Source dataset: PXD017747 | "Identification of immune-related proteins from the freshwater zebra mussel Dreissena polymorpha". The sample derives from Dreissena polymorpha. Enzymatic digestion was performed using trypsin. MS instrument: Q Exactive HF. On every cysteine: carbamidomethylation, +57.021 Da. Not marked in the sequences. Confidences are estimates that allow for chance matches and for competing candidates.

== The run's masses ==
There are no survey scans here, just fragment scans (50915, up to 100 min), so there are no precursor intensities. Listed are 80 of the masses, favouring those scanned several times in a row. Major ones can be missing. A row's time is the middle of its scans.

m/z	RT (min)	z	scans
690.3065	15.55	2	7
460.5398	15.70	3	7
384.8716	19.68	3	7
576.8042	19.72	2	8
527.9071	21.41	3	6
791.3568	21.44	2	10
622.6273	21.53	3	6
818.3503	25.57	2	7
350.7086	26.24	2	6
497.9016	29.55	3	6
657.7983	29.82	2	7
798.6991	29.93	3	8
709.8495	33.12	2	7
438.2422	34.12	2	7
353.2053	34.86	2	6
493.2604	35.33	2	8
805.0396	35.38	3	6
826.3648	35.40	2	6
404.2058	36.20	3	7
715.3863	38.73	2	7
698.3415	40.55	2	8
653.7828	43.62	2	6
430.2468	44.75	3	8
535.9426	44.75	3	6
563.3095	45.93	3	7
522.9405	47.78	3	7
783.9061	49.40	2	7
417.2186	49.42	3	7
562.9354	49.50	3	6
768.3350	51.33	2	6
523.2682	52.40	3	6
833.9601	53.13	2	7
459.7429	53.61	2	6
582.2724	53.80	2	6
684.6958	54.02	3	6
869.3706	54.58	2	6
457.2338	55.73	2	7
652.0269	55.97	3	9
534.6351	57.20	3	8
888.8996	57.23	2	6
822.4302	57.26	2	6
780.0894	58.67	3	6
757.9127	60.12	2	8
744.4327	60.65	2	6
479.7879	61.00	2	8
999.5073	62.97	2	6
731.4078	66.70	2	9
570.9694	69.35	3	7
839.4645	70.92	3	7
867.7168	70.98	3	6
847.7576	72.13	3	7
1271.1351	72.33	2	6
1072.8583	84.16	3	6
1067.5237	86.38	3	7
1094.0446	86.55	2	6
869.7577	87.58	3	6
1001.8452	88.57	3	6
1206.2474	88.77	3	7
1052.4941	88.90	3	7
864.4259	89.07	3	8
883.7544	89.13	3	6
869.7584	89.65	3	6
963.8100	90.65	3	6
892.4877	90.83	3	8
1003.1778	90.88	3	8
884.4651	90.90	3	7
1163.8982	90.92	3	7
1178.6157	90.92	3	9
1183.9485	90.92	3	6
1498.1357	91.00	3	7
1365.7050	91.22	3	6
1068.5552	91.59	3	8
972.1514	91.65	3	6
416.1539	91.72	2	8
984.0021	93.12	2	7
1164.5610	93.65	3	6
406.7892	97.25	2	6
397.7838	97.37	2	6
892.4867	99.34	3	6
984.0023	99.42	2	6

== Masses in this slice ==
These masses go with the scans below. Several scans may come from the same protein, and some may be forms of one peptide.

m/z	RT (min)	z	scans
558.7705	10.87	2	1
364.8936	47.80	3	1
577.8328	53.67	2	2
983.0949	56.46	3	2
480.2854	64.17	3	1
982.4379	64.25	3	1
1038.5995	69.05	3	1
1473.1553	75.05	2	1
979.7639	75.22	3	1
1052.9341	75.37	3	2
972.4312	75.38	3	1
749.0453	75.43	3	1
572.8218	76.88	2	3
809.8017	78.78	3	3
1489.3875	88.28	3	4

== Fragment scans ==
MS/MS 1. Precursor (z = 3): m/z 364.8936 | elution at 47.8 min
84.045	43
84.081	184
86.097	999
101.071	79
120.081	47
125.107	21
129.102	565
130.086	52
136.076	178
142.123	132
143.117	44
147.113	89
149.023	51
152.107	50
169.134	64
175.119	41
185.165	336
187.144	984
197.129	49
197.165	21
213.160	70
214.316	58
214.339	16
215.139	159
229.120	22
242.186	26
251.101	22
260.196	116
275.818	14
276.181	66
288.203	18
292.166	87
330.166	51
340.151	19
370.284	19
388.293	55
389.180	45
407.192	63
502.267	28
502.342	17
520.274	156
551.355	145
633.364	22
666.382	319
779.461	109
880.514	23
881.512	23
Top hit: VLTIDYKLK (prob. 0.99)
Peaks accounted for: 147.113 -> y_1 +K, 260.196 -> y_2 +L, 388.293 -> y_3 +K, 551.355 -> y_4 +Y, 276.181 -> y_4^2, 666.382 -> y_5 +D, 779.461 -> y_6 +I, 880.514 -> y_7 +T, 213.160 -> b_2 +VL, 129.102 -> y_1-H2O, 130.086 -> y_1-NH3, 242.186 -> y_2-H2O, 185.165 -> a_2, 187.144 -> int LT-CO, 197.129 -> int LT-H2O, 215.139 -> int LT, 229.120 -> int ID, 292.166 -> int YK, 330.166 -> int TID, 407.192 -> int DYK, 520.274 -> int IDYK, 84.081 -> immonium K-NH3, 86.097 -> immonium L/I, 136.076 -> immonium Y, 881.512 -> y_7 13C

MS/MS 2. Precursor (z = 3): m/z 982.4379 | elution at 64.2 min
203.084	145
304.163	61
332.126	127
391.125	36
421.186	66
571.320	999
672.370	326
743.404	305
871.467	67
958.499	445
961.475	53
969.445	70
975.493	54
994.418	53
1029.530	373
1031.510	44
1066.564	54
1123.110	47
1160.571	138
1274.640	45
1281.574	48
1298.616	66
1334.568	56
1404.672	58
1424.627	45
Top hit: unassigned

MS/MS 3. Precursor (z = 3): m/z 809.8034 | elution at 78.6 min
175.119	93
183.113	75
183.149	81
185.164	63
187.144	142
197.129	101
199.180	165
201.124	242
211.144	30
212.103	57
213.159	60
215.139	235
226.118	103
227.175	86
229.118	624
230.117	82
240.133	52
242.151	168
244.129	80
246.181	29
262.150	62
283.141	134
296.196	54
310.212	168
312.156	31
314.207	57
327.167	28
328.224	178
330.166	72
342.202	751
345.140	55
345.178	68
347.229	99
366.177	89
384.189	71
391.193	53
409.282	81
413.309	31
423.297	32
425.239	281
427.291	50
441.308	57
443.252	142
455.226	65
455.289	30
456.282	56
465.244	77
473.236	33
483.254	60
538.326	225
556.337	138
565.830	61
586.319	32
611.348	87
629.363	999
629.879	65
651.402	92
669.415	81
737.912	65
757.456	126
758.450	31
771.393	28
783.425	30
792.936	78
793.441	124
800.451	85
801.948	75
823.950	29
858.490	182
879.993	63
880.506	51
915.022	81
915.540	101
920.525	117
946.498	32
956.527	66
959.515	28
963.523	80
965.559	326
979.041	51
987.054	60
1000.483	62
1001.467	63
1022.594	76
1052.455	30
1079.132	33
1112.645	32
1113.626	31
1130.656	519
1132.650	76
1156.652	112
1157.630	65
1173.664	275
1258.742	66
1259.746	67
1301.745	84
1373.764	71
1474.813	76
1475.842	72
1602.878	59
Top hit: no peptide assigned

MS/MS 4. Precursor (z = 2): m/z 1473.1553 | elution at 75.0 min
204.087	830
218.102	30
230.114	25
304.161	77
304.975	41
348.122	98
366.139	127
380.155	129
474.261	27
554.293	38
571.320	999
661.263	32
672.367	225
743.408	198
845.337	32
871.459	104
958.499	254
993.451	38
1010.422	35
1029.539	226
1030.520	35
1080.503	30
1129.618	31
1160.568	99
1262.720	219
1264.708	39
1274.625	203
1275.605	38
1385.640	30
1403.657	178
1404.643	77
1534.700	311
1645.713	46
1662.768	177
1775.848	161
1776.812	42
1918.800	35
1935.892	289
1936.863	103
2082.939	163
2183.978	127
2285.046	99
Top hit: not identified

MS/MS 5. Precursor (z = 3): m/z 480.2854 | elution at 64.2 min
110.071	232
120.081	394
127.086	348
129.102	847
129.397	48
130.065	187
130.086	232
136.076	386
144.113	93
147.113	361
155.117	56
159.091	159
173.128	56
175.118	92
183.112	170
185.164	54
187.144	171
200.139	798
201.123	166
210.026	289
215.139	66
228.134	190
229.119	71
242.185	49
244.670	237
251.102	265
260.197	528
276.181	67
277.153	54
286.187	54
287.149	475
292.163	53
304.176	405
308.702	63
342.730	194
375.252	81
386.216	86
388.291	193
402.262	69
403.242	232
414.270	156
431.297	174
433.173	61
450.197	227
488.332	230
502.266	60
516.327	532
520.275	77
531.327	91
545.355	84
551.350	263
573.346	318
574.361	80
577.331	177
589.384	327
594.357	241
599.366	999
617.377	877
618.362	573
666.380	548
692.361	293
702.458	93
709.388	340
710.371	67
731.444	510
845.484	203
Top hit: FRVLTIDYK[Carbamyl]LK (prob. 0.90)
Peaks accounted for: 147.113 -> y_1 +K, 260.197 -> y_2 +L, 431.297 -> y_3 +K[Carbamyl], 594.357 -> y_4 +Y, 709.388 -> y_5 +D, 304.176 -> b_2 +FR, 403.242 -> b_3 +V, 516.327 -> b_4 +L, 617.377 -> b_5 +T, 845.484 -> b_7 +ID, 129.102 -> y_1-H2O, 130.086 -> y_1-NH3, 242.185 -> y_2-H2O, 414.270 -> y_3-NH3, 577.331 -> y_4-NH3, 692.361 -> y_5-NH3, 287.149 -> b_2-NH3, 386.216 -> b_3-NH3, 599.366 -> b_5-H2O, 276.181 -> a_2, 375.252 -> a_3, 488.332 -> a_4, 589.384 -> a_5, 187.144 -> int LT-CO, 201.123 -> int ID-CO, 215.139 -> int LT, 229.119 -> int ID, 450.197 -> int DYK[Carbamyl], 120.081 -> immonium F, 136.076 -> immonium Y

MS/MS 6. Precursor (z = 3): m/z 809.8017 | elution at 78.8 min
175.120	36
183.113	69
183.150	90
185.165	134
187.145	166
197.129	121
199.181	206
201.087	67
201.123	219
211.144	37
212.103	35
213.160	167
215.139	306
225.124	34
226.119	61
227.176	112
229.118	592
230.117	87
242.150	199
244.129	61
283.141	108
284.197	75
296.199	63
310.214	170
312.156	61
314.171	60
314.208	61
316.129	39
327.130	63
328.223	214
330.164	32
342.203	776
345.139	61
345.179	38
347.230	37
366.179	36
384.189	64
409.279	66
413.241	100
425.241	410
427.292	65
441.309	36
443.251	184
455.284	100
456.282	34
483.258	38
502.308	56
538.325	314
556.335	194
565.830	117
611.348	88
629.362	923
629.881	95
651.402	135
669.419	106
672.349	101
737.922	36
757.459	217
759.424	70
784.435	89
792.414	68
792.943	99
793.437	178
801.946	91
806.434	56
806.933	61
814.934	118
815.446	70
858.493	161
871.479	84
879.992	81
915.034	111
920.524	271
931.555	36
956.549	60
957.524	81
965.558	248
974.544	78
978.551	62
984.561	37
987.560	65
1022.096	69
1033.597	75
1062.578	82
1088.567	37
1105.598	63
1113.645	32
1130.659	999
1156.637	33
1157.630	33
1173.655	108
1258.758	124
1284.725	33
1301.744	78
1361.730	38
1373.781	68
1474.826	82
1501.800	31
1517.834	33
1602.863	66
Top hit: none found

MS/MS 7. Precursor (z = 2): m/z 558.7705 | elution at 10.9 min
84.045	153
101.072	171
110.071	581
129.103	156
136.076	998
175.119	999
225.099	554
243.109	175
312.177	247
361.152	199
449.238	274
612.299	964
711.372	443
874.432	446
Top hit: QNYVYHHR (prob. 0.99)
Peaks accounted for: 175.119 -> y_1 +R, 312.177 -> y_2 +H, 449.238 -> y_3 +H, 612.299 -> y_4 +Y, 711.372 -> y_5 +V, 874.432 -> y_6 +Y, 243.109 -> b_2 +QN, 225.099 -> b_2-H2O, 101.072 -> a_1, 84.045 -> immonium Q-NH3, 110.071 -> immonium H, 136.076 -> immonium Y

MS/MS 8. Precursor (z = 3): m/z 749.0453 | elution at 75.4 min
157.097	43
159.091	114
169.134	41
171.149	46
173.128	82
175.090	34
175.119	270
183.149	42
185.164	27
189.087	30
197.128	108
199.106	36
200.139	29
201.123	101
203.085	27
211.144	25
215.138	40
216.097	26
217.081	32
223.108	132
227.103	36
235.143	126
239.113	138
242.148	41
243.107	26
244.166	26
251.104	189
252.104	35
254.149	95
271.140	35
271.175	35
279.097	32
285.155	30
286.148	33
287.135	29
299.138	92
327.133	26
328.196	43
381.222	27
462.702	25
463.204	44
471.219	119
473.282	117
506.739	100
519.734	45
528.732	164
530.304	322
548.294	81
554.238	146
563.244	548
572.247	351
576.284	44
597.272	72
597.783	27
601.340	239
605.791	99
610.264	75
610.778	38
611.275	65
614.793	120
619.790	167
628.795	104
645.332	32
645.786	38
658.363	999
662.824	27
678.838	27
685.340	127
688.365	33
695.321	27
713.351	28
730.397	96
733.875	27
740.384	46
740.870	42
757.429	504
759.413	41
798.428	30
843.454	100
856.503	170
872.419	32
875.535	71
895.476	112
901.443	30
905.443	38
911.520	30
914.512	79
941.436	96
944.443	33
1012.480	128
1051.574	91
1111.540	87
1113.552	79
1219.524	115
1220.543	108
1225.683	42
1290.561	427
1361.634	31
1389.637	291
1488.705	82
Top hit: DYPVIDHTYDAVVVGAGGAGLR (prob. 0.99)
Peaks accounted for: 175.119 -> y_1 +R, 473.282 -> y_5, 530.304 -> y_6 +G, 601.340 -> y_7 +A, 658.363 -> y_8 +G, 757.429 -> y_9 +V, 856.503 -> y_10 +V, 279.097 -> b_2 +DY, 941.436 -> b_8, 471.219 -> b_8^2, 1219.524 -> b_10 +YD, 610.264 -> b_10^2, 1290.561 -> b_11 +A, 645.786 -> b_11^2, 1389.637 -> b_12 +V, 695.321 -> b_12^2, 1488.705 -> b_13 +V, 271.175 -> y_2-NH3, 328.196 -> y_3-NH3, 251.104 -> a_2, 1361.634 -> a_12, 157.097 -> int VG, 169.134 -> int PV-CO, 197.128 -> int PV, 239.113 -> int HT, 242.148 -> int AGL, 243.107 -> int GAGG, 285.155 -> int VGAG

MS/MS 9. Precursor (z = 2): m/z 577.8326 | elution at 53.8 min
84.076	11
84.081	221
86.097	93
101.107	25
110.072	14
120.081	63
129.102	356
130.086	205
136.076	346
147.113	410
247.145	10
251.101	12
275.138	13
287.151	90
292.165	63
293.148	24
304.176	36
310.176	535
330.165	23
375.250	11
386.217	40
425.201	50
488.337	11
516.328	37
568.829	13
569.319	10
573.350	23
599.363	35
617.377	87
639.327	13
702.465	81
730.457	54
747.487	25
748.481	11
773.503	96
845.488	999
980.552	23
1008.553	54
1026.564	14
Compared with scan 5, the neutral mass is about 284.18 Da lighter. Recurring here: that scan's b_2, b_4, b_5, b_7 and y_1. Moved by the same mass: that scan's y_4 to 310.176 (y_2 here), y_5 to 425.201 (y_3 here).
Top hit: FRVLTIDYK (prob. 0.99)
Peaks accounted for: 147.113 -> y_1 +K, 310.176 -> y_2 +Y, 425.201 -> y_3 +D, 639.327 -> y_5 +TI, 304.176 -> b_2 +FR, 516.328 -> b_4 +VL, 617.377 -> b_5 +T, 730.457 -> b_6 +I, 845.488 -> b_7 +D, 1008.553 -> b_8 +Y, 129.102 -> y_1-H2O, 130.086 -> y_1-NH3, 292.165 -> y_2-H2O, 293.148 -> y_2-NH3, 287.151 -> b_2-NH3, 386.217 -> b_3-NH3, 599.363 -> b_5-H2O, 375.250 -> a_3, 488.337 -> a_4, 702.465 -> a_6, 980.552 -> a_8, 568.829 -> p-H2O^2, 569.319 -> p-NH3^2, 330.165 -> int TID, 84.081 -> immonium K-NH3, 86.097 -> immonium L/I, 101.107 -> immonium K, 120.081 -> immonium F, 136.076 -> immonium Y

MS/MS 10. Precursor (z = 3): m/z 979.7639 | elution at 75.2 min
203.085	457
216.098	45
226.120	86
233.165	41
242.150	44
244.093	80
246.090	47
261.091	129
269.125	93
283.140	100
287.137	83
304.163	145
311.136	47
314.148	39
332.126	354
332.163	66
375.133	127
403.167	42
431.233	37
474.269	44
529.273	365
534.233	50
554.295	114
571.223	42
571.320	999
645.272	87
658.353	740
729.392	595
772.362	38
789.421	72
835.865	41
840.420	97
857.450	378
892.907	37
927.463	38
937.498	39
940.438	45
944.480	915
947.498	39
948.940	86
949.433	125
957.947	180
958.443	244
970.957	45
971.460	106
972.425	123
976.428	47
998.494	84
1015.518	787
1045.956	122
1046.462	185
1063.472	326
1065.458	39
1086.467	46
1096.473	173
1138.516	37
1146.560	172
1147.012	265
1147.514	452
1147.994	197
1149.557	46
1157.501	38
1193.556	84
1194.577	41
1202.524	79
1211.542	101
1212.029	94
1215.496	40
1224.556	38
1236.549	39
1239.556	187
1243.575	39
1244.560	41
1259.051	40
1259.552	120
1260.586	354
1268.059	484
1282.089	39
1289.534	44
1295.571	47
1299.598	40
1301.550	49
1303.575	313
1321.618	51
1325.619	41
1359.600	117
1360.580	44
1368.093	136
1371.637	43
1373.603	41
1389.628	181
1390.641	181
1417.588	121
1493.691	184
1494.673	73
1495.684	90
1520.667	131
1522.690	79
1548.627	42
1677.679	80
Top hit: unidentified

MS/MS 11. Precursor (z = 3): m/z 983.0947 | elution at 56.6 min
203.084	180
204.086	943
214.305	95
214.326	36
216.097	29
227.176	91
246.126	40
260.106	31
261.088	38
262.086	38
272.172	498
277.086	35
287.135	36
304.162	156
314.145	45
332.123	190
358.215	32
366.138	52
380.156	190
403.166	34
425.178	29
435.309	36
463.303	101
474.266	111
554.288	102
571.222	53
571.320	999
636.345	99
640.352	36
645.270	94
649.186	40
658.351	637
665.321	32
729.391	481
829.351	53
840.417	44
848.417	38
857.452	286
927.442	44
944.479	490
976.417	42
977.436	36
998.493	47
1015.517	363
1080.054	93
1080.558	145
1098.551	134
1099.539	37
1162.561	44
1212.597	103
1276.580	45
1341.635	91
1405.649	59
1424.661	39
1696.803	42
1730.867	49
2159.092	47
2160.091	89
Top hit: AMEAGGQTTFCLQM[Oxidation]ENM[Oxidation]ASQASPGIER (prob. 0.99)
Peaks accounted for: 304.162 -> y_2 +ER, 474.266 -> y_4 +GI, 571.320 -> y_5 +P, 658.351 -> y_6 +S, 729.391 -> y_7 +A, 857.452 -> y_8 +Q, 944.479 -> y_9 +S, 1015.517 -> y_10 +A, 1162.561 -> y_11 +M[Oxidation], 1276.580 -> y_12 +N, 1405.649 -> y_13 +E, 977.436 -> y_17^2, 203.084 -> b_2 +AM, 332.123 -> b_3 +E, 403.166 -> b_4 +A, 645.270 -> b_7 +GGQ, 287.135 -> y_2-NH3, 554.288 -> y_5-NH3, 640.352 -> y_6-H2O, 840.417 -> y_8-NH3, 927.442 -> y_9-NH3, 998.493 -> y_10-NH3, 1098.551 -> y_11-CH4SO, 1212.597 -> y_12-CH4SO, 1341.635 -> y_13-CH4SO, 829.351 -> b_9-H2O, 976.417 -> b_10-H2O, 216.097 -> int SQ, 261.088 -> int ME, 262.086 -> int NM[Oxidation], 277.086 -> int M[Oxidation]E, 314.145 -> int AGGQ

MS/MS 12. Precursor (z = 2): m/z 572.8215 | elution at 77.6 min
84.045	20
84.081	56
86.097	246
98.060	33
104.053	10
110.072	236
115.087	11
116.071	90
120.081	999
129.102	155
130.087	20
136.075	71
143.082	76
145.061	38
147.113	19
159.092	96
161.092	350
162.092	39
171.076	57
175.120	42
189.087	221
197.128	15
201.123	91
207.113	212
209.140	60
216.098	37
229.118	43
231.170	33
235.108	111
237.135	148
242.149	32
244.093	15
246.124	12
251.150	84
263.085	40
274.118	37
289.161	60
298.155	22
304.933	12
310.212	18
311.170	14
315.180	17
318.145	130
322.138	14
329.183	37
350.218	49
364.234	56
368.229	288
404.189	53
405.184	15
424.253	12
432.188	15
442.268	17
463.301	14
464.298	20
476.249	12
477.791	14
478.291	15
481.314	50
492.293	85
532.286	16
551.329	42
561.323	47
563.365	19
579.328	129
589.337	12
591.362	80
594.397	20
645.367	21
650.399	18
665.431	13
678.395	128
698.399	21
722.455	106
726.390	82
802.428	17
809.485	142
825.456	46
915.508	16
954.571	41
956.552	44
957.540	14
Top hit: TSFSGALLHVL (prob. 0.99)
Peaks accounted for: 231.170 -> y_2 +VL, 368.229 -> y_3 +H, 481.314 -> y_4 +L, 594.397 -> y_5 +L, 665.431 -> y_6 +A, 722.455 -> y_7 +G, 809.485 -> y_8 +S, 956.552 -> y_9 +F, 189.087 -> b_2 +TS, 350.218 -> y_3-H2O, 463.301 -> y_4-H2O, 171.076 -> b_2-H2O, 318.145 -> b_3-H2O, 161.092 -> a_2, 145.061 -> int SG, 207.113 -> int SF-CO, 209.140 -> int HV-CO, 216.098 -> int SGA, 235.108 -> int SF, 237.135 -> int HV, 242.149 -> int GAL, 251.150 -> int LH, 322.138 -> int SFS, 329.183 -> int SGAL, 364.234 -> int LLH, 86.097 -> immonium L/I, 110.072 -> immonium H, 120.081 -> immonium F

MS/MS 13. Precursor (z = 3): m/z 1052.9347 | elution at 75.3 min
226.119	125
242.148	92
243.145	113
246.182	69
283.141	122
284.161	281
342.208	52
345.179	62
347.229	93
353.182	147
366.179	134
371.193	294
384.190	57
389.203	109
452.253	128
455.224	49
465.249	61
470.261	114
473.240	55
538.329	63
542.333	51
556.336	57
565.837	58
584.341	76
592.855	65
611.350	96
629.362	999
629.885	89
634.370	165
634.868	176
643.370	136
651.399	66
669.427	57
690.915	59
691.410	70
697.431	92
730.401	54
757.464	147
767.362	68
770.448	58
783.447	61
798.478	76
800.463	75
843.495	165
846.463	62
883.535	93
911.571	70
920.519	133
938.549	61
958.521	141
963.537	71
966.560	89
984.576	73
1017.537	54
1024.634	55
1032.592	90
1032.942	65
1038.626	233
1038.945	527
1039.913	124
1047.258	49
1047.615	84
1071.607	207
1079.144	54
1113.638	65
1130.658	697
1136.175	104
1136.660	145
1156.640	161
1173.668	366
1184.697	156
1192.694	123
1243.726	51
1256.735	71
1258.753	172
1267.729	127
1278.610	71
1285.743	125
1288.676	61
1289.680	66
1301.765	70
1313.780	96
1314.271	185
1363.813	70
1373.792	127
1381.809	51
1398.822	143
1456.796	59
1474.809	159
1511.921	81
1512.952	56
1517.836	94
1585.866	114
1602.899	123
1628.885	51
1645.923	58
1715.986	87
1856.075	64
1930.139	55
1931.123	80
Top hit: unidentified

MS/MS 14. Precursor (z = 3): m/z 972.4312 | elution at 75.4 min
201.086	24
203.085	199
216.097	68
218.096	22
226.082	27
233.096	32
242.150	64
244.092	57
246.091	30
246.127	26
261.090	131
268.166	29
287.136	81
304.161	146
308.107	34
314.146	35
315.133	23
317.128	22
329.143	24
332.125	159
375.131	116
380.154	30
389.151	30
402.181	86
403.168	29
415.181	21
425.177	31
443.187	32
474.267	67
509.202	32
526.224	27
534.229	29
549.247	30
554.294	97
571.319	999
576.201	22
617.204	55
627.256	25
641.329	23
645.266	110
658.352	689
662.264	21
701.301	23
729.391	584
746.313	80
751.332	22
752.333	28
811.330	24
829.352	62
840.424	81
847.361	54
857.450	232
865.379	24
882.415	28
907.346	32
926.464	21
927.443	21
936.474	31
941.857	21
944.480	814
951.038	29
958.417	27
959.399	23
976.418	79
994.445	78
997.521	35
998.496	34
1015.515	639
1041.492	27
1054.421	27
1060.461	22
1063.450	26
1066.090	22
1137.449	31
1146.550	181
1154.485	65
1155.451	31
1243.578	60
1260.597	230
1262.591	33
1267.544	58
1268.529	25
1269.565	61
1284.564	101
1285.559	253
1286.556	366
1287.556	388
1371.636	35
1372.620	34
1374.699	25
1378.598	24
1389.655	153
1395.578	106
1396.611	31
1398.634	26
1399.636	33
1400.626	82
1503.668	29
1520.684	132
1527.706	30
Relative to scan 11, the neutral mass is about 31.99 Da lighter. The peaks in common include that scan's y_2, y_4, y_5, y_6, y_7, y_8, y_9 and y_10.
Top hit: AMEAGGQTTFCLQMENMASQASPGIER (prob. 0.99)
Peaks accounted for: 304.161 -> y_2 +ER, 474.267 -> y_4 +GI, 571.319 -> y_5 +P, 658.352 -> y_6 +S, 729.391 -> y_7 +A, 857.450 -> y_8 +Q, 944.480 -> y_9 +S, 1015.515 -> y_10 +A, 1146.550 -> y_11 +M, 1260.597 -> y_12 +N, 1520.684 -> y_14 +ME, 203.085 -> b_2 +AM, 332.125 -> b_3 +E, 403.168 -> b_4 +A, 645.266 -> b_7 +GGQ, 746.313 -> b_8 +T, 847.361 -> b_9 +T, 1267.544 -> b_12 +FCL, 287.136 -> y_2-NH3, 554.294 -> y_5-NH3, 641.329 -> y_6-NH3, 840.424 -> y_8-NH3, 926.464 -> y_9-H2O, 998.496 -> y_10-NH3, 1243.578 -> y_12-NH3, 1371.636 -> y_13-H2O, 1372.620 -> y_13-NH3, 1503.668 -> y_14-NH3, 752.333 -> y_14-NH3^2, 627.256 -> b_7-H2O, 829.352 -> b_9-H2O, 976.418 -> b_10-H2O, 201.086 -> int EA, 216.097 -> int SQ, 218.096 -> int NM-CO, 226.082 -> int EN-H2O, 233.096 -> int ME-CO, 242.150 -> int LQ, 244.092 -> int EN, 246.091 -> int NM, 261.090 -> int ME, 268.166 -> int PGI, 308.107 -> int FC, 314.146 -> int AGGQ, 317.128 -> int NMA, 375.131 -> int MEN, 389.151 -> int QME, 402.181 -> int CLQ, 549.247 -> int FCLQ

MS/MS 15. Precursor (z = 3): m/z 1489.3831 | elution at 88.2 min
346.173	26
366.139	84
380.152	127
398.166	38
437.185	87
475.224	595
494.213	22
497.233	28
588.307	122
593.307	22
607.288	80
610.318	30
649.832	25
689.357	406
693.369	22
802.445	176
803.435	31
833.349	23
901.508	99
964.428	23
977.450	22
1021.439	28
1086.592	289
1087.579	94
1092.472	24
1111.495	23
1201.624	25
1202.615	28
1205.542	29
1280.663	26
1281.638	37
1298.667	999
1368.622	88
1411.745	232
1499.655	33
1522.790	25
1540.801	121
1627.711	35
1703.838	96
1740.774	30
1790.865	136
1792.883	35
Top hit: no peptide assigned

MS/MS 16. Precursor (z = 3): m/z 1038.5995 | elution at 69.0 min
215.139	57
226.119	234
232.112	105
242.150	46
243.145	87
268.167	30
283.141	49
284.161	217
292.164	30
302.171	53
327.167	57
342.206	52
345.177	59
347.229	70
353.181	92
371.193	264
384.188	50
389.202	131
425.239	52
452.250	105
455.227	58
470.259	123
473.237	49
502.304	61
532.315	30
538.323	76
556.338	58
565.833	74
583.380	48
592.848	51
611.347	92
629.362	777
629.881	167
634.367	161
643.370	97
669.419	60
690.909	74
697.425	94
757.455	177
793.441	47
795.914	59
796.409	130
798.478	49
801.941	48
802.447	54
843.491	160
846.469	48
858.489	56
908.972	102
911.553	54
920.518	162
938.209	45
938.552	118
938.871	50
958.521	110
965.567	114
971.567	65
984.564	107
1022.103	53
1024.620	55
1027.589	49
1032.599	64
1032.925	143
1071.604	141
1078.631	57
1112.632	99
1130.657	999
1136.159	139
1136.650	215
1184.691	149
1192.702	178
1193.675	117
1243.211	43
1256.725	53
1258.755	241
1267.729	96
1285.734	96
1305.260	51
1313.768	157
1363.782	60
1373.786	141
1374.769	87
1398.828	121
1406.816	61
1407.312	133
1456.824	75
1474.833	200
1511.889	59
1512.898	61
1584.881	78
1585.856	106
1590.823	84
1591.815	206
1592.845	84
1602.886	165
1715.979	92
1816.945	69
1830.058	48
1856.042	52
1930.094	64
Top hit: TTVSVNKIDLITLIQTDKPIYKPGQTVK (prob. 0.99)
Peaks accounted for: 347.229 -> y_3 +TVK, 532.315 -> y_5 +GQ, 629.362 -> y_6 +P, 757.455 -> y_7 +K, 920.518 -> y_8 +Y, 1130.657 -> y_10 +PI, 565.833 -> y_10^2, 1258.755 -> y_11 +K, 629.881 -> y_11^2, 1373.786 -> y_12 +D, 1474.833 -> y_13 +T, 1602.886 -> y_14 +Q, 801.941 -> y_14^2, 1715.979 -> y_15 +I, 858.489 -> y_15^2, 1930.094 -> y_17 +TL, 965.567 -> y_17^2, 1022.103 -> y_18^2 +I, 1078.631 -> y_19^2 +L, 1136.159 -> y_20^2 +D, 1192.702 -> y_21^2 +I, 1256.725 -> y_22^2 +K, 1313.768 -> y_23^2 +N, 1406.816 -> y_25^2 +SV, 938.209 -> y_25^3, 302.171 -> b_3 +TTV, 389.202 -> b_4 +S, 843.491 -> b_8, 958.521 -> b_9 +D, 1071.604 -> b_10 +L, 1184.691 -> b_11 +I, 592.848 -> b_11^2, 1285.734 -> b_12 +T, 643.370 -> b_12^2, 1398.828 -> b_13 +L, 1511.889 -> b_14 +I, 1856.042 -> b_17 +QTD, 1243.211 -> b_22^2, 611.347 -> y_6-H2O, 452.250 -> y_8-NH3^2, 1112.632 -> y_10-H2O, 1456.824 -> y_13-H2O, 1584.881 -> y_14-H2O, 1585.856 -> y_14-NH3, 793.441 -> y_14-NH3^2, 1305.260 -> y_23-NH3^2, 284.161 -> b_3-H2O, 371.193 -> b_4-H2O, 470.259 -> b_5-H2O, 1267.729 -> b_12-H2O, 634.367 -> b_12-H2O^2, 690.909 -> b_13-H2O^2, 1032.599 -> p-H2O^3, 1032.925 -> p-NH3^3, 215.139 -> int IT, 242.150 -> int IQ, 243.145 -> int NK, 283.141 -> int PGQ, 292.164 -> int YK, 327.167 -> int TDK-H2O, 345.177 -> int TDK, 384.188 -> int PGQT, 473.237 -> int QTDK, 502.304 -> int KPIY, 802.447 -> y_14^2 13C, 938.552 -> y_25^3 13C, 1407.312 -> y_25^2 13C, 1512.898 -> b_14 13C

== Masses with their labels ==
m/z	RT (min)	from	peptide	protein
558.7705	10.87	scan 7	QNYVYHHR	Dyp-type peroxidase C-terminal domain-containing protein (A0A9D4BSD4)
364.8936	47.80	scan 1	VLTIDYKLK	Alpha-2-macroglobulin (A0A9D4K7I7)
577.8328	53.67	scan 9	FRVLTIDYK	Alpha-2-macroglobulin (A0A9D4K7I7)
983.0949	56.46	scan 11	AMEAGGQTTFCLQM[Oxidation]ENM[Oxidation]ASQASPGIER	Alpha-2-macroglobulin (A0A9D4K7I7)
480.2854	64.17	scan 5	FRVLTIDYK[Carbamyl]LK	Alpha-2-macroglobulin (A0A9D4K7I7)
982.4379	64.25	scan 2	unknown	-
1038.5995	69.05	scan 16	TTVSVNKIDLITLIQTDKPIYKPGQTVK	Alpha-2-macroglobulin (A0A9D4K7I7)
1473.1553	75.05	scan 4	unknown	-
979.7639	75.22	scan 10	unknown	-
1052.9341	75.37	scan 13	unknown	-
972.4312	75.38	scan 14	AMEAGGQTTFCLQMENMASQASPGIER	Alpha-2-macroglobulin (A0A9D4K7I7)
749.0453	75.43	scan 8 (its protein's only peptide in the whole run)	DYPVIDHTYDAVVVGAGGAGLR	FAD-dependent oxidoreductase 2 FAD-binding domain-containing protein (A0A9D4S9Y9) (rests on one peptide)
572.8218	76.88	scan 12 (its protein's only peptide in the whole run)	TSFSGALLHVL	C1q domain-containing protein (A0A9D4DS48) (rests on one peptide)
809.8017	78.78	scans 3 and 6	unknown	-
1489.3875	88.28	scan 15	unknown	-

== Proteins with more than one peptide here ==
- Scans 1, 5, 9, 11, 14 and 16: 5 peptides of Alpha-2-macroglobulin (DPMN_107739, A0A9D4K7I7). These scans cover residues 33-59 and 137-175 of its 1786 residues.